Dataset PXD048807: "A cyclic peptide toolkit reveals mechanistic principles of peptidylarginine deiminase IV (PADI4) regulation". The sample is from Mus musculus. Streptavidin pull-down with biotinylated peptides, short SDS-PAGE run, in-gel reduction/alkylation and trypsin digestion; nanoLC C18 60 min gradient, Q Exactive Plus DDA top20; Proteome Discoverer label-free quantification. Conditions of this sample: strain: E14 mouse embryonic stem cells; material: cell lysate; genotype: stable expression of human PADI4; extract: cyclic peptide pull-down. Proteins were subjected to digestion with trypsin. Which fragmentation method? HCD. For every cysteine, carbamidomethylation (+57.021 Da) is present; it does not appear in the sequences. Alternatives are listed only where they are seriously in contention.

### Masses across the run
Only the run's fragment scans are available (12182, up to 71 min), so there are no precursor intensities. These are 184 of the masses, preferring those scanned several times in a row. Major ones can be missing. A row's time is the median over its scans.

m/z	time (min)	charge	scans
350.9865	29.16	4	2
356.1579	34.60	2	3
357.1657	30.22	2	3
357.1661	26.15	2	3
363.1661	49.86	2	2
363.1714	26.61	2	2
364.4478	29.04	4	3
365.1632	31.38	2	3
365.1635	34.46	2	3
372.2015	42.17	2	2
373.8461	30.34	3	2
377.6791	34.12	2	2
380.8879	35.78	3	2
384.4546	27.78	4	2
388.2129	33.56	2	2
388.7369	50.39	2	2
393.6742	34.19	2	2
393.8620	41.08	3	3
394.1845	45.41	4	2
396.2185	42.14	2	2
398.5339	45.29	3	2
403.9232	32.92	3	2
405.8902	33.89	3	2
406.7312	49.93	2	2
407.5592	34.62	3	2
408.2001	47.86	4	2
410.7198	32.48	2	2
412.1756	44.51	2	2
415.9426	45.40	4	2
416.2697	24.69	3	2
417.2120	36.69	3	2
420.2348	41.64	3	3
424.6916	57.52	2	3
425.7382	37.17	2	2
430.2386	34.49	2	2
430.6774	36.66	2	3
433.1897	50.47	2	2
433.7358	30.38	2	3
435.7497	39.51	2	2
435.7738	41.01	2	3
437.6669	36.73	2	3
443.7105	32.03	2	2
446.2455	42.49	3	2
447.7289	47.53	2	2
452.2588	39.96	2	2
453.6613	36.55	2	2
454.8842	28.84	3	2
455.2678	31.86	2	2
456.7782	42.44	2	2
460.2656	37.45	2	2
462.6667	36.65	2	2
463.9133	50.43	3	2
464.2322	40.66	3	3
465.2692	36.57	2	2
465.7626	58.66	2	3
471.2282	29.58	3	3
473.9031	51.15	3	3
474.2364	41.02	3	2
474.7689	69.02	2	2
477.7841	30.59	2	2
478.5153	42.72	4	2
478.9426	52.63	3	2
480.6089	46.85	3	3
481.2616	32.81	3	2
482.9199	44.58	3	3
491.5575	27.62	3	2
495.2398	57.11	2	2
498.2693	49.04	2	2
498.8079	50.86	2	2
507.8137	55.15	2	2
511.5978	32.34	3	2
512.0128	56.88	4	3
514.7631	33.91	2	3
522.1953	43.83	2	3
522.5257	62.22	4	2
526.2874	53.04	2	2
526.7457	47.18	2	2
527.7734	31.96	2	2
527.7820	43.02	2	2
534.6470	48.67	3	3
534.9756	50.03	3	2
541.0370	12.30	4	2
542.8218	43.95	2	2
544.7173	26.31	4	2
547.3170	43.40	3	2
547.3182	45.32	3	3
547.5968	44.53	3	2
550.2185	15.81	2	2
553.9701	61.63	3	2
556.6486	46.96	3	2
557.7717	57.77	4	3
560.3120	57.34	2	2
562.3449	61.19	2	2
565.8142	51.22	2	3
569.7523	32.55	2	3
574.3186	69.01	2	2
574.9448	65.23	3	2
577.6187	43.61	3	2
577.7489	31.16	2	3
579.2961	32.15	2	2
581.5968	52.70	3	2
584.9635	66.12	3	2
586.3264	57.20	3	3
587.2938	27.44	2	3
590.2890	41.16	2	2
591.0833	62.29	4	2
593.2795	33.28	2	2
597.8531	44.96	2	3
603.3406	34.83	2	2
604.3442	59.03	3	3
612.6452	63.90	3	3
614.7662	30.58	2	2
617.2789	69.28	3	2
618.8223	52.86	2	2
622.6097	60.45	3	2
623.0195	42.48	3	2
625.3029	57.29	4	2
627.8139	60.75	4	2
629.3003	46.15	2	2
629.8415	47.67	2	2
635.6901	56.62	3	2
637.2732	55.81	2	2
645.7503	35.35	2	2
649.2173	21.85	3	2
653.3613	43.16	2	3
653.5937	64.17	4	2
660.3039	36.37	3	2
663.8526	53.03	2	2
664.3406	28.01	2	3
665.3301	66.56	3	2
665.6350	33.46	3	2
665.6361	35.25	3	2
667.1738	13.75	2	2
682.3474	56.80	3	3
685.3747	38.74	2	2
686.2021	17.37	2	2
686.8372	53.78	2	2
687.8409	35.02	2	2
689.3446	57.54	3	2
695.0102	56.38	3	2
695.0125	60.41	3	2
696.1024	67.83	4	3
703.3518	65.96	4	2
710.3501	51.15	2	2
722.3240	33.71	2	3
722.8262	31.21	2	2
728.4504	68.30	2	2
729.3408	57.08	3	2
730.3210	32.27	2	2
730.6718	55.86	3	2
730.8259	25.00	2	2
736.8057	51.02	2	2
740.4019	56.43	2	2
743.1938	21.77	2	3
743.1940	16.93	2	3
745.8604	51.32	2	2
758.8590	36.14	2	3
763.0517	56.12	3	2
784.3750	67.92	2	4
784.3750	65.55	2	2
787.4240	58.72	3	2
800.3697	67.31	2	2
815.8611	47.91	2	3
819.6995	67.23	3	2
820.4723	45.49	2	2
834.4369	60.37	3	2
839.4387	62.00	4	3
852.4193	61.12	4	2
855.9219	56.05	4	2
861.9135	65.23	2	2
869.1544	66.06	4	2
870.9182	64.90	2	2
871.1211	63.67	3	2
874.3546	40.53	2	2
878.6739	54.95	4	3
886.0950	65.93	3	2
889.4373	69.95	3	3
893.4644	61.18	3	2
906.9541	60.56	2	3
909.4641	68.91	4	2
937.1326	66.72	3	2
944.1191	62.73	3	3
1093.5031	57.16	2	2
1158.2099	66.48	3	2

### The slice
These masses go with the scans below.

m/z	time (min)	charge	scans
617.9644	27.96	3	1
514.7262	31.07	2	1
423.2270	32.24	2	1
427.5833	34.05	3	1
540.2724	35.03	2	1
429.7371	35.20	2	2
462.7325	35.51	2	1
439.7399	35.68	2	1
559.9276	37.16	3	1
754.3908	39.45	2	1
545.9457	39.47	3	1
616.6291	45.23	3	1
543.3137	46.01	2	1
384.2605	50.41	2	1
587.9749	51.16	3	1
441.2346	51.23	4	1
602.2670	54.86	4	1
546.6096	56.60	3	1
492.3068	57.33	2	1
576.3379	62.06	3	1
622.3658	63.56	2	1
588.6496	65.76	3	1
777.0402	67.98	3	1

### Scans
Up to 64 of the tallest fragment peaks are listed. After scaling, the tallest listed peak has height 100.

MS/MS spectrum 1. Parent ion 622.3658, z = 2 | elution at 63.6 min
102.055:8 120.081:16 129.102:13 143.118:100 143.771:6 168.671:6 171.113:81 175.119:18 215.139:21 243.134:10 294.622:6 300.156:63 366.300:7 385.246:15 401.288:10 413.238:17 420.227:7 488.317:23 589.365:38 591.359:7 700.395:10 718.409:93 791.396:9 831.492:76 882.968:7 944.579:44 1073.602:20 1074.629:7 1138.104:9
Interpreted peaks:
- y1, 175.119
- y3, 401.288
- y4, 488.317
- y5, 589.365
- y6, 718.409
- y7, 831.492
- y8, 944.579
- b2, 171.113
- b3, 300.156
- b4, 413.238
- y6-H2O, 700.395
- a2, 143.118
- a4, 385.246
- int LE-CO, 215.139
- int LE, 243.134
- immonium E, 102.055
Top hit: GLELLETSLLR
Probability correct: 99%

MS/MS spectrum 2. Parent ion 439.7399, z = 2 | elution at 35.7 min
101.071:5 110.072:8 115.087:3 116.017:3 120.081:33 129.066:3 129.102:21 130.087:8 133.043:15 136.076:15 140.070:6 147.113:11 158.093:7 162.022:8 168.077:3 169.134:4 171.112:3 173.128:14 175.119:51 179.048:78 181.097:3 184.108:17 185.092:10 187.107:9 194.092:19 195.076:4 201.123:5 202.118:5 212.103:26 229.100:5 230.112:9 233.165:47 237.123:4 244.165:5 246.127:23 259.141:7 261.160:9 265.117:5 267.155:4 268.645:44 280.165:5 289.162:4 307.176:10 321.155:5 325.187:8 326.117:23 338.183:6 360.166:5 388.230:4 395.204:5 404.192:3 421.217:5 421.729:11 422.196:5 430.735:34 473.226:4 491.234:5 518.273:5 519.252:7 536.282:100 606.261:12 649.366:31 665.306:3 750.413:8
Interpreted peaks:
- y1, 175.119
- y2, 338.183
- y4, 536.282
- y4 2+, 268.645
- y5, 649.366
- y5 2+, 325.187
- y6, 750.413
- b2, 230.112
- y1-NH3, 158.093
- y2-NH3, 321.155
- y3-H2O, 421.217
- y4-H2O, 518.273
- y4-NH3, 519.252
- b2-H2O, 212.103
- a1, 101.071
- a2, 202.118
- prec-H2O 2+, 430.735
- int TY-CO, 237.123
- int TY, 265.117
- immonium Y, 136.076
Top hit: QTLPTYR
Probability correct: 99%

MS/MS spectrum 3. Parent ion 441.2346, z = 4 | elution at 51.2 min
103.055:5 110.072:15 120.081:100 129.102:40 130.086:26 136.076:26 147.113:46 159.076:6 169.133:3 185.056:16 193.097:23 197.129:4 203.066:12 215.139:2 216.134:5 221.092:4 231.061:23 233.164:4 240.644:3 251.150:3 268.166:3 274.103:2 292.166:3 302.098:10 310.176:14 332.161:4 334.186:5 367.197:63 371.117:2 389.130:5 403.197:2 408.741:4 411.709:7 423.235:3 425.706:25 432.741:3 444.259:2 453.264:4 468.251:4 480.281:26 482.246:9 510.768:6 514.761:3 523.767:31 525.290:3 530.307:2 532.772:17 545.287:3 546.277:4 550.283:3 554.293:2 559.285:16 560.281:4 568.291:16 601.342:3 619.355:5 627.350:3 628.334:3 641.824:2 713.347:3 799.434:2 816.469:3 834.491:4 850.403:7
Interpreted peaks:
- y1, 147.113
- y2, 310.176
- y3, 367.197
- y4, 480.281
- y4 2+, 240.644
- y5, 627.350
- y7, 799.434
- y9 2+, 525.290
- b2, 231.061
- b3, 302.098
- b4, 389.130
- b7, 713.347
- b8, 850.403
- b8 2+, 425.706
- b9 2+, 482.246
- b10 2+, 532.772
- b11 2+, 568.291
- b12 2+, 641.824
- y1-H2O, 129.102
- y1-NH3, 130.086
- y2-H2O, 292.166
- b4-H2O, 371.117
- b10-H2O 2+, 523.767
- b11-H2O 2+, 559.285
- a2, 203.066
- a3, 274.103
- int AS, 159.076
- int PV-CO, 169.133
- int GY-CO, 193.097
- int PV, 197.129
- int LT, 215.139
- int SK, 216.134
- int GY, 221.092
- int HL, 251.150
- int PVH, 334.186
- int HLTA, 423.235
- int PVHLTA, 619.355
- immonium H, 110.072
- immonium F, 120.081
- immonium Y, 136.076
Top hit: DDASKPVHLTAFLGYK
Probability correct: 99%

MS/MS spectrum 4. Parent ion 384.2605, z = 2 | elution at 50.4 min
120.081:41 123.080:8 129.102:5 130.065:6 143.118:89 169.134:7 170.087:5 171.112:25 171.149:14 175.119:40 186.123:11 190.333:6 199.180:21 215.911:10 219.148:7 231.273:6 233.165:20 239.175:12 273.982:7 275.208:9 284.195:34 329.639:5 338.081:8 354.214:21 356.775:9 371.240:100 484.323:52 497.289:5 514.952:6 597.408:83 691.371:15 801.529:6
Interpreted peaks:
- y1, 175.119
- y3, 371.240
- y4, 484.323
- y5, 597.408
- b2, 171.112
- b3, 284.195
- y3-NH3, 354.214
- a2, 143.118
Top hit: GLLLPVR
Probability correct: 95%

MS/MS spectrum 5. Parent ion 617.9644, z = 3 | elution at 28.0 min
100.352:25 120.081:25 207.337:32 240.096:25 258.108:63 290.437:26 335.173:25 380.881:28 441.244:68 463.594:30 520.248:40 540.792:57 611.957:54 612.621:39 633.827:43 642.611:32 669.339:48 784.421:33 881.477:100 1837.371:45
Interpreted peaks:
- y7, 784.421
- y8, 881.477
- y8 2+, 441.244
- y11 2+, 540.792
- y13 2+, 633.827
- y14 2+, 669.339
- b2, 258.108
- b2-H2O, 240.096
- prec-H2O 3+, 611.957
Top hit: QEQEAGEGAAPPREPSAK
Probability correct: 90%

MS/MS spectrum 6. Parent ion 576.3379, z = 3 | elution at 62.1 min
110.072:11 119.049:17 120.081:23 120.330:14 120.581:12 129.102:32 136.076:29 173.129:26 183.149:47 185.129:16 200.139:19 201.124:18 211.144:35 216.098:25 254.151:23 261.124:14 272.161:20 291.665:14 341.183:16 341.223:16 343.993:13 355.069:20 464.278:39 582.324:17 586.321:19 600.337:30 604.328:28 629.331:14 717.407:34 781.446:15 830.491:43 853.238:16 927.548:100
Interpreted peaks:
- y5, 604.328
- y6, 717.407
- y7, 830.491
- y8, 927.548
- y8 2+, 464.278
- b2, 201.124
- b3, 272.161
- b6, 600.337
- y1-H2O, 129.102
- y5-H2O, 586.321
- b3-H2O, 254.151
- b6-H2O, 582.324
- a2, 173.129
- int PL-CO, 183.149
- int AL, 185.129
- int PL, 211.144
- int SQ, 216.098
Top hit: LSALSQVTPLLTNIEK
Probability correct: 90%

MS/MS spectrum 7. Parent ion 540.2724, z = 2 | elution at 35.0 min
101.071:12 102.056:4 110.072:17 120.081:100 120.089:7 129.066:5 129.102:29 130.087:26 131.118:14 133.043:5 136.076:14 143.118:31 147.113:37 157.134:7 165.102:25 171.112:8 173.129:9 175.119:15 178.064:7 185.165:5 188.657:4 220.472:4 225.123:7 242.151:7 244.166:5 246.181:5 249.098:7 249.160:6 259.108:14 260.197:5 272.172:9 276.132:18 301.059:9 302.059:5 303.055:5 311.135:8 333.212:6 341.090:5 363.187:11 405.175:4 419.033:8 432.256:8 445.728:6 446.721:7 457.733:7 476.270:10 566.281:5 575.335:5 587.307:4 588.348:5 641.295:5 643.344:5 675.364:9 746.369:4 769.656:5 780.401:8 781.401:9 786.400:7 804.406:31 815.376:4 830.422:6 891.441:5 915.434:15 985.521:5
Interpreted peaks:
- y1, 147.113
- y3, 363.187
- y4, 476.270
- y6, 675.364
- y7, 804.406
- b2, 276.132
- b3, 405.175
- y1-H2O, 129.102
- y1-NH3, 130.087
- y7-H2O, 786.400
- y8-H2O 2+, 457.733
- b2-NH3, 259.108
- immonium Q, 101.071
- immonium E, 102.056
- immonium F, 120.081
Top hit: FQEAQLSEK
Probability correct: 99%

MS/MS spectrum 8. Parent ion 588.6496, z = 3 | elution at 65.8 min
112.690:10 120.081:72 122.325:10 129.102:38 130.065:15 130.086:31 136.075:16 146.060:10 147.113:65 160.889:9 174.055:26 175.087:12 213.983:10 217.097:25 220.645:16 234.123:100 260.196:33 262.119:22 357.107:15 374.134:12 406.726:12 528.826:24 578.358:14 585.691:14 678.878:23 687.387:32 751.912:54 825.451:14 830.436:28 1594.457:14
Interpreted peaks:
- y1, 147.113
- y2, 260.196
- y9 2+, 528.826
- y10 2+, 578.358
- y11 2+, 687.387
- y12 2+, 751.912
- y13 2+, 825.451
- b2, 262.119
- y1-H2O, 129.102
- y1-NH3, 130.086
- y11-NH3 2+, 678.878
- b3-NH3, 374.134
- a2, 234.123
- immonium F, 120.081
Top hit: NFEW(+31.99)VADRVELLLK
Probability correct: 90%

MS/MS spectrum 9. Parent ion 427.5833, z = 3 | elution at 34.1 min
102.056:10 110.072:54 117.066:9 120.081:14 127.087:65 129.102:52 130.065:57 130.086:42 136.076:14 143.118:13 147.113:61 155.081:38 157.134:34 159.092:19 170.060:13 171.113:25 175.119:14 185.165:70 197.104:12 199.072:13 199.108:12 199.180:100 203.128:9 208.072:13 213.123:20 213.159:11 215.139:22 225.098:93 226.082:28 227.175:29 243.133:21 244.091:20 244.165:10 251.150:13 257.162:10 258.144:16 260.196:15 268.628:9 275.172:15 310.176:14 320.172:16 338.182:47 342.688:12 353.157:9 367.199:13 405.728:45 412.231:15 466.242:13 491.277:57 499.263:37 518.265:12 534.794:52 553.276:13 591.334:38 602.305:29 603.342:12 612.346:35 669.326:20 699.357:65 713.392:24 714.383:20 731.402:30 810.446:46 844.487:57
Interpreted peaks:
- y1, 147.113
- y2, 260.196
- y5, 603.342
- y6, 731.402
- y7, 844.487
- y8 2+, 491.277
- y9 2+, 534.794
- y10 2+, 591.334
- b2, 213.159
- y1-H2O, 129.102
- y1-NH3, 130.086
- y6-H2O, 713.392
- y6-NH3, 714.383
- a2, 185.165
- int LSH-H2O, 320.172
- int LSH, 338.182
- int SHLQ, 466.242
- immonium H, 110.072
Top hit: VLSHLQQNTLK
Probability correct: 99%

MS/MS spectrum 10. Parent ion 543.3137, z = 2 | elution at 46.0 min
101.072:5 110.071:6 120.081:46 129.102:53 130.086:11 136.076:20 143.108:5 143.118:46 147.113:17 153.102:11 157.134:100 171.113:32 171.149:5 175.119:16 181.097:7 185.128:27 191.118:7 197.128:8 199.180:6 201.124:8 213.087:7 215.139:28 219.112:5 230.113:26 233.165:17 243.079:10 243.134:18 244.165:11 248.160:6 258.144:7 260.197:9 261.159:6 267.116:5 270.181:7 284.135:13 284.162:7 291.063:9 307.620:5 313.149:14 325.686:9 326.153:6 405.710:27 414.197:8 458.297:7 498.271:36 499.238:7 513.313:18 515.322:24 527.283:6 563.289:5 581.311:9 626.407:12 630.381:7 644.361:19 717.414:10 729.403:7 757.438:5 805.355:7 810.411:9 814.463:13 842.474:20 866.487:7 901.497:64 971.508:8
Interpreted peaks:
- y1, 147.113
- y2, 248.160
- y4, 458.297
- y5, 515.322
- y6, 644.361
- y7, 757.438
- y8, 814.463
- y9, 901.497
- b2, 185.128
- y1-H2O, 129.102
- y1-NH3, 130.086
- a2, 157.134
- a3, 244.165
- int ISG, 258.144
Top hit: AISGLEGPLTK
Probability correct: 99%

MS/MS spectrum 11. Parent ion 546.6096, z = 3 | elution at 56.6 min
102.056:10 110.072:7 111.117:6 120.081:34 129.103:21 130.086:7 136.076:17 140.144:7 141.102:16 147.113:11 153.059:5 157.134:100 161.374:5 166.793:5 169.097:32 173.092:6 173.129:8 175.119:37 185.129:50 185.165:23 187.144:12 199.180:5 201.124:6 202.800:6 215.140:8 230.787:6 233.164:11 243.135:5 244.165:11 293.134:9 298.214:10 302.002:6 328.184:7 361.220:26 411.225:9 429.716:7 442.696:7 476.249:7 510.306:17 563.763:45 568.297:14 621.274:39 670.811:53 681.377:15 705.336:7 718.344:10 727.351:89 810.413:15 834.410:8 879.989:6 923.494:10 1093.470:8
Interpreted peaks:
- y1, 175.119
- y3, 361.220
- y8 2+, 442.696
- y10 2+, 563.763
- y11 2+, 621.274
- y12 2+, 670.811
- y13 2+, 727.351
- b2, 185.129
- b3, 298.214
- y13-H2O 2+, 718.344
- a2, 157.134
- int LE-CO, 215.140
- int LE, 243.135
- int LVD, 328.184
- immonium E, 102.056
Top hit: AILVDLEPGTMDSVR + a sodium ion in place of a proton (+21.982 Da) (site open)
Probability correct: 90%

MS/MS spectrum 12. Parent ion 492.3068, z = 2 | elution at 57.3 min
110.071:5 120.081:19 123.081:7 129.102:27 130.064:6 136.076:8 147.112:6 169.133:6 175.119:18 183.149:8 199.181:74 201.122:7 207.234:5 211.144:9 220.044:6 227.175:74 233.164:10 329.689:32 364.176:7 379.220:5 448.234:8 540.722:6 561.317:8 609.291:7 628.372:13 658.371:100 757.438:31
Interpreted peaks:
- y1, 175.119
- y3, 448.234
- y4, 561.317
- y5, 658.371
- y5 2+, 329.689
- y6, 757.438
- y6 2+, 379.220
- b2, 227.175
- a2, 199.181
- int PL-CO, 183.149
- int PL, 211.144
Top hit: LIVPLLCR
Probability correct: 99%

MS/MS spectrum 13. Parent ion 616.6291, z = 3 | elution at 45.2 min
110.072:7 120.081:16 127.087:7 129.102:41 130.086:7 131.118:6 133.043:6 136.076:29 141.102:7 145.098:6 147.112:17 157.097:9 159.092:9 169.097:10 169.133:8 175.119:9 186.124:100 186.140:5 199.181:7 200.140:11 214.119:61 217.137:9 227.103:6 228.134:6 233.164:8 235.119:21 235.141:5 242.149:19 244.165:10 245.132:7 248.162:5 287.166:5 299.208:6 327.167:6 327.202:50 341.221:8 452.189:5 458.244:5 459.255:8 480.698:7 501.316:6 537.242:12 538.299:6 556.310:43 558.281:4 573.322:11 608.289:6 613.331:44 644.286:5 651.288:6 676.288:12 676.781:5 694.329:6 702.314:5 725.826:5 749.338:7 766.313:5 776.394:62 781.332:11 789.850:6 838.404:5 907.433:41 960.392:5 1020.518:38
Interpreted peaks:
- y1, 175.119
- y6, 651.288
- y7, 766.313
- y8 2+, 452.189
- y9, 960.392
- y9 2+, 480.698
- y10 2+, 537.242
- y12 2+, 676.288
- y13 2+, 725.826
- y14 2+, 789.850
- b2, 157.097
- y7-CH4SO, 702.314
- y12-CH4SO 2+, 644.286
- y14-NH3 2+, 781.332
- a2, 129.102
- immonium H, 110.072
- immonium Y, 136.076
Top hit: GVIQVYDLGHDGQGM(+15.99)SR
Probability correct: 99%

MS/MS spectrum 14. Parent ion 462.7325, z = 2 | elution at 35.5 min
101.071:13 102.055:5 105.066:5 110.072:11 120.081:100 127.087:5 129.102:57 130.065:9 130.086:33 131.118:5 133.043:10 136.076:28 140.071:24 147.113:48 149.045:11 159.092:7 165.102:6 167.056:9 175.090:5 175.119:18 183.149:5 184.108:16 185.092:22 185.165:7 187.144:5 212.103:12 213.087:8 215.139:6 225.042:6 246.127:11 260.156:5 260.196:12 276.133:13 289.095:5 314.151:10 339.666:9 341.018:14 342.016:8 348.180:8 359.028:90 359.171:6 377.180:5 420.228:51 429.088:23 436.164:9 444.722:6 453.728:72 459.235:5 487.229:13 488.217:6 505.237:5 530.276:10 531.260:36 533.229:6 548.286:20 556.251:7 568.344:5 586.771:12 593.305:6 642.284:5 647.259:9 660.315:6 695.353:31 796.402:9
Interpreted peaks:
- y1, 147.113
- y2, 260.196
- y3, 420.228
- y4, 548.286
- y5, 695.353
- y5 2+, 348.180
- y6, 796.402
- b3, 377.180
- b4, 505.237
- y1-H2O, 129.102
- y1-NH3, 130.086
- y4-H2O, 530.276
- y4-NH3, 531.260
- y5-NH3 2+, 339.666
- b2-H2O, 212.103
- b2-NH3, 213.087
- b3-H2O, 359.171
- b4-H2O, 487.229
- b4-NH3, 488.217
- b5-H2O, 647.259
- a1, 101.071
- prec-H2O 2+, 453.728
- int FQ, 276.133
- int QC, 289.095
- int FQC, 436.164
- immonium F, 120.081
- immonium C(cam), 133.043
Top hit: QTFQCLK
Probability correct: 99%

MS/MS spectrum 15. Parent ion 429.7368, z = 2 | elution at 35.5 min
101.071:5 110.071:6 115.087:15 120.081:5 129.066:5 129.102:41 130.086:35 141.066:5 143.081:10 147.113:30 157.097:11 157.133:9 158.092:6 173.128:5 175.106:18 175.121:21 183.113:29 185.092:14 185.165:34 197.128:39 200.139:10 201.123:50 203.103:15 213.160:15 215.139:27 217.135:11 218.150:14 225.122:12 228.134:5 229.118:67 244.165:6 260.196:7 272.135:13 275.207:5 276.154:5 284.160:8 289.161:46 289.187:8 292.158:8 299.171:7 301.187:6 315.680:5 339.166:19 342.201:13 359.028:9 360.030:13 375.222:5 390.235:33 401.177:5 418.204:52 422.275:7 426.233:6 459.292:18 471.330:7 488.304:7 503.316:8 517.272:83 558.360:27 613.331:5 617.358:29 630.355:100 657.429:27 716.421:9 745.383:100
Interpreted peaks:
- y1, 175.121
- y2, 289.161
- y3, 418.204
- y4, 517.272
- y5, 630.355
- y5 2+, 315.680
- y6, 745.383
- b2, 229.118
- b3, 342.201
- y1-NH3, 158.092
- y2-NH3, 272.135
- y3-NH3, 401.177
- y5-NH3, 613.331
- a2, 201.123
- int IV-CO, 185.165
- int IV, 213.160
Top hit: IDIVENR
Probability correct: 99%
Looks chimeric with: ELNITAAK/2 at m/z 430.25, with y1 147.113, y2 218.150, y3 289.187, y4 390.235, y5 503.316, y6 617.358

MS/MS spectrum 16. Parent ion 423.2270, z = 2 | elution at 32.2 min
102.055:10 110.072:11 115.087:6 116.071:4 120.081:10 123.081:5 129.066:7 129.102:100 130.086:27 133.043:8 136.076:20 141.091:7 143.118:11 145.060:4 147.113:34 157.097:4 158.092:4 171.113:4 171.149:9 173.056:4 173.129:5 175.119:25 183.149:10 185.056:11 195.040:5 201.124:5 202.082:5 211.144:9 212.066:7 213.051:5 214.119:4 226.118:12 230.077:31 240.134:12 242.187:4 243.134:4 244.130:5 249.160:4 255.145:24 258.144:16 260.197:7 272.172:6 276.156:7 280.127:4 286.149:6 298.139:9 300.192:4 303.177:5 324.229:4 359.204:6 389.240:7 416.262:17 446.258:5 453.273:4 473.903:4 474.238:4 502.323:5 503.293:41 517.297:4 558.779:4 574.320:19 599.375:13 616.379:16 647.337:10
Interpreted peaks:
- y1, 175.119
- y2, 303.177
- y3, 416.262
- y4, 503.293
- y5, 616.379
- b2, 230.077
- y1-NH3, 158.092
- y2-NH3, 286.149
- b2-H2O, 212.066
- b2-NH3, 213.051
- a2, 202.082
Top hit: DNISLQR
Probability correct: 98%

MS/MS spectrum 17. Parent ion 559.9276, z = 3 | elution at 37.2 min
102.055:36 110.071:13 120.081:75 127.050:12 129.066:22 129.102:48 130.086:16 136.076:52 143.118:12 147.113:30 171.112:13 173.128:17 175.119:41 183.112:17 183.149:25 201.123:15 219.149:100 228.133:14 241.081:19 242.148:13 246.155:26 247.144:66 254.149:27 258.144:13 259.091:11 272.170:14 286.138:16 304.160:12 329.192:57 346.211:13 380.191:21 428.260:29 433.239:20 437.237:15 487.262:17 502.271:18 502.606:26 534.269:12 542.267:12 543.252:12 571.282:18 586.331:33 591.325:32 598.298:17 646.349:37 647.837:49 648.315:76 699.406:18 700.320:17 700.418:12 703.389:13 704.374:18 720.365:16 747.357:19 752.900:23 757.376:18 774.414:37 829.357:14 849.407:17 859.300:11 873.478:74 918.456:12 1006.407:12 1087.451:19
Interpreted peaks:
- y1, 175.119
- y2, 272.170
- y3, 329.192
- y4, 428.260
- y5, 591.325
- y6, 720.365
- y7, 849.407
- b5, 571.282
- b6, 700.320
- b9, 1087.451
- immonium E, 102.055
- immonium Y, 136.076
Top hit: GREVEEEEEYVGPR
Probability correct: 99%

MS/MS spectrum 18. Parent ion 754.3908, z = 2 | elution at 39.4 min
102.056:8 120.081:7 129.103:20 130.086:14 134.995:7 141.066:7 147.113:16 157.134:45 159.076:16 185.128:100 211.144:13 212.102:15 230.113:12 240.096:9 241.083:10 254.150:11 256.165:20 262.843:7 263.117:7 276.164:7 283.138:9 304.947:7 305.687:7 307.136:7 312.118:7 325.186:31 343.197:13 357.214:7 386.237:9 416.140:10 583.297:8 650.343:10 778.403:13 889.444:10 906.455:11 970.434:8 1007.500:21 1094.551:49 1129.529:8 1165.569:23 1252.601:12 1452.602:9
Interpreted peaks:
- y1, 147.113
- y5, 650.343
- y6, 778.403
- y7, 906.455
- y8, 1007.500
- y9, 1094.551
- y10, 1165.569
- y10 2+, 583.297
- y11, 1252.601
- b2, 185.128
- b3, 256.165
- b4, 343.197
- y1-H2O, 129.103
- y1-NH3, 130.086
- y3-H2O, 357.214
- y7-NH3, 889.444
- b4-H2O, 325.186
- a2, 157.134
- int AS-H2O, 141.066
- int AS, 159.076
- int TQ-H2O, 212.102
- int TQ, 230.113
- immonium E, 102.056
- immonium F, 120.081
Top hit: LAASASTQQFQEVK
Probability correct: 99%

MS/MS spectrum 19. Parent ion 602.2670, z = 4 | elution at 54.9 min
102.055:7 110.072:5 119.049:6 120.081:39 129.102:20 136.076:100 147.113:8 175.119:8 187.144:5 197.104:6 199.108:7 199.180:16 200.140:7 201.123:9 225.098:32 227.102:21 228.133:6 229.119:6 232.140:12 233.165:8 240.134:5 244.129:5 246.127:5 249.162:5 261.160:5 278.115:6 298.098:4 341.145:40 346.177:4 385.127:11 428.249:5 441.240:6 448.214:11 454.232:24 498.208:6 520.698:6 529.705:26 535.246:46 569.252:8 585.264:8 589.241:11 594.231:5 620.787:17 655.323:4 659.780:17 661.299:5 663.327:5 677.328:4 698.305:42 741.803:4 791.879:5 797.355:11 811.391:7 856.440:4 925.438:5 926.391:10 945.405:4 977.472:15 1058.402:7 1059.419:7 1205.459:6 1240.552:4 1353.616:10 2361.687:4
Interpreted peaks:
- y1, 175.119
- y2, 232.140
- y4, 448.214
- y5, 535.246
- y6, 698.305
- y7, 811.391
- y8, 925.438
- b2, 298.098
- b8, 1058.402
- b8 2+, 529.705
- b9, 1205.459
- b10 2+, 659.780
- y6-NH3 2+, 341.145
- b8-H2O 2+, 520.698
- b9-H2O 2+, 594.231
- int NL-CO, 200.140
- int NL, 228.133
- int FL-CO, 233.165
- int FL, 261.160
- int YN, 278.115
- immonium E, 102.055
- immonium H, 110.072
- immonium F, 120.081
- immonium Y, 136.076
Top hit: CHEHYTTEFLYNLYSSEGR
Probability correct: 99%

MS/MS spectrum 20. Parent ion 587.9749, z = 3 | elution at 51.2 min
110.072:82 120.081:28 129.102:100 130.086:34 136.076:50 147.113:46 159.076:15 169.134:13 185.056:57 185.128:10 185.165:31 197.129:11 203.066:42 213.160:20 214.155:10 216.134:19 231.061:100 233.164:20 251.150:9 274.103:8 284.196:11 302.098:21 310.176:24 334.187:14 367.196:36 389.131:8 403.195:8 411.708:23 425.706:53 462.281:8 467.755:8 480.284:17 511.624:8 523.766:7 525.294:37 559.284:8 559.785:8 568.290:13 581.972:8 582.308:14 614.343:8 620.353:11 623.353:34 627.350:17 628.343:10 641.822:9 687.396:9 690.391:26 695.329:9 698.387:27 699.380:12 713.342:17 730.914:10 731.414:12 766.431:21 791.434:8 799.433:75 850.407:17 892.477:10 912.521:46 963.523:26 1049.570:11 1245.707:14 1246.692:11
Same neutral mass as scan 3, at another charge and at about the same time. Recurring here: that scan's b12 2+, y1, y2, y3, y4, y5, y7 and y9 2+.
Interpreted peaks:
- y1, 147.113
- y2, 310.176
- y3, 367.196
- y4, 480.284
- y5, 627.350
- y6, 698.387
- y7, 799.433
- y8, 912.521
- y9, 1049.570
- y9 2+, 525.294
- y11, 1245.707
- y11 2+, 623.353
- y12 2+, 687.396
- y13 2+, 730.914
- y14 2+, 766.431
- b2, 231.061
- b3, 302.098
- b4, 389.131
- b7, 713.342
- b8, 850.407
- b8 2+, 425.706
- b11 2+, 568.290
- b12 2+, 641.822
- y1-H2O, 129.102
- y1-NH3, 130.086
- y11-H2O 2+, 614.343
- b7-H2O, 695.329
- b10-H2O 2+, 523.766
- b11-H2O 2+, 559.284
- b11-NH3 2+, 559.785
- a2, 203.066
- a3, 274.103
- prec-H2O 3+, 581.972
- prec-NH3 3+, 582.308
- int AS, 159.076
- int PV-CO, 169.134
- int PV, 197.129
- int SK, 216.134
- int HL, 251.150
- int PVH, 334.187
- int KPVH, 462.281
- immonium H, 110.072
- immonium F, 120.081
- immonium Y, 136.076
- y13 2+ 13C, 731.414
Top hit: DDASKPVHLTAFLGYK
Probability correct: 99%

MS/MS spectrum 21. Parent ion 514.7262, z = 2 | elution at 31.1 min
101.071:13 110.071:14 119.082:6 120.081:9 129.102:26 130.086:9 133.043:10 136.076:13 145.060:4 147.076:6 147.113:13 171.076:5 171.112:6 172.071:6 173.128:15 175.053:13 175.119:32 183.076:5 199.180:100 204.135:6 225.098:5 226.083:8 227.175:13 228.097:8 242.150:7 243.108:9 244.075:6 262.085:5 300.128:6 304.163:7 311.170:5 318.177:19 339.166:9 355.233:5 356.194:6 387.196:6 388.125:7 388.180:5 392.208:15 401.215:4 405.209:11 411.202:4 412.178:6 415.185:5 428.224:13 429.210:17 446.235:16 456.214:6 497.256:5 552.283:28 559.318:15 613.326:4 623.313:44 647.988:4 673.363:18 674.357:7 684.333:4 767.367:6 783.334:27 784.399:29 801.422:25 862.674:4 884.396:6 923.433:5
Interpreted peaks:
- y1, 175.119
- y2, 304.163
- y3, 405.209
- y4, 552.283
- y5, 623.313
- y6, 783.334
- y7, 884.396
- b2, 145.060
- y3-H2O, 387.196
- y3-NH3, 388.180
- b3-H2O, 228.097
- b4-H2O, 388.125
- immonium F, 120.081
- immonium C(cam), 133.043
Top hit: GSTCAFTER
Probability correct: 99%
Looks chimeric with: LIQNIQNGK/2 at m/z 514.30, with y1 147.113, y2 204.135, b2 227.175, y3 318.177, b3 355.233, y4 446.235, y5 559.318, y6 673.363, y7 801.422

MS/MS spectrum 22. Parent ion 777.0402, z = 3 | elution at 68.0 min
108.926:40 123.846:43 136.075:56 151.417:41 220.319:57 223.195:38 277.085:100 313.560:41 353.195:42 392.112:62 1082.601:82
Interpreted peaks:
- y10, 1082.601
- b2, 277.085
- b3, 392.112
Top hit: M(+15.99)EDPICENEILETLHAIASK
Probability correct: 60%
Alternatives: other, 40%

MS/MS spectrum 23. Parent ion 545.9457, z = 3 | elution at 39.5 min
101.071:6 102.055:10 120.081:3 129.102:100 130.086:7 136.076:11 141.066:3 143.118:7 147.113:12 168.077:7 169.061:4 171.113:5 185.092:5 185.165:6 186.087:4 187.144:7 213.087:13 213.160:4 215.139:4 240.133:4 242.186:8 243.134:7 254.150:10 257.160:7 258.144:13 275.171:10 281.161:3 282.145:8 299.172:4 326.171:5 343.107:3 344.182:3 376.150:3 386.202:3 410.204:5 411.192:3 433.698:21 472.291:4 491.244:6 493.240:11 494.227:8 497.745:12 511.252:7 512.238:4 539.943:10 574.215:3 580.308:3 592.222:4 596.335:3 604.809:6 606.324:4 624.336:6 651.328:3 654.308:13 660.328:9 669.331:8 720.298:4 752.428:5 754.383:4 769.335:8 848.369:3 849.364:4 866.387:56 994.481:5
Interpreted peaks:
- y1, 147.113
- y2, 275.171
- y4, 491.244
- y5, 654.308
- y6, 769.335
- y7, 866.387
- y7 2+, 433.698
- y8, 994.481
- y8 2+, 497.745
- y10 2+, 604.809
- y11 2+, 669.331
- y13 2+, 754.383
- b2, 186.087
- b3, 299.172
- y1-H2O, 129.102
- y1-NH3, 130.086
- y2-H2O, 257.160
- y2-NH3, 258.144
- y3-H2O, 386.202
- y7-H2O, 848.369
- y7-NH3, 849.364
- y11-H2O 2+, 660.328
- b2-H2O, 168.077
- b2-NH3, 169.061
- b3-H2O, 281.161
- b3-NH3, 282.145
- b4-H2O, 410.204
- b5-H2O, 511.252
- b5-NH3, 512.238
- b6-H2O, 624.336
- b7-H2O, 752.428
- a1, 101.071
- prec-H2O 3+, 539.943
- int GL-CO, 143.118
- int GL, 171.113
- int PD-CO, 185.092
- int TL-CO, 187.144
- int PD, 213.087
- int TL, 215.139
- int LK, 242.186
- int LE, 243.134
- int LET-H2O, 326.171
- int LET, 344.182
- int PDY, 376.150
- int PDYSE, 592.222
- immonium E, 102.055
- immonium Y, 136.076
Top hit: QGLETLKPDYSEQK
Probability correct: 99%

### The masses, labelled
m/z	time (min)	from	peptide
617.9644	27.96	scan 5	QEQEAGEGAAPPREPSAK
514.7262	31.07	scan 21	GSTCAFTER
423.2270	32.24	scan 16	DNISLQR
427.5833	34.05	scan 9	VLSHLQQNTLK
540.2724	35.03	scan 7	FQEAQLSEK
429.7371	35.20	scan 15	IDIVENR
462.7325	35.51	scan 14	QTFQCLK
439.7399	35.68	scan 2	QTLPTYR
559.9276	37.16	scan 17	GREVEEEEEYVGPR
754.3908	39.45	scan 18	LAASASTQQFQEVK
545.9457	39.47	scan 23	QGLETLKPDYSEQK
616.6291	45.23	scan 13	GVIQVYDLGHDGQGM(+15.99)SR
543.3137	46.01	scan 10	AISGLEGPLTK
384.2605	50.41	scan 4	GLLLPVR
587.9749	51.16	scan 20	DDASKPVHLTAFLGYK
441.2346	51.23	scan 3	DDASKPVHLTAFLGYK
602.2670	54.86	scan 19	CHEHYTTEFLYNLYSSEGR
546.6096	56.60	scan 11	AILVDLEPGTMDSVR + a sodium ion in place of a proton (+21.982 Da) (site open)
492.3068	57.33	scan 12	LIVPLLCR
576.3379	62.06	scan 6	LSALSQVTPLLTNIEK
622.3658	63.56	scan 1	GLELLETSLLR
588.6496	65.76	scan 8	NFEW(+31.99)VADRVELLLK
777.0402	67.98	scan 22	M(+15.99)EDPICENEILETLHAIASK (uncertain)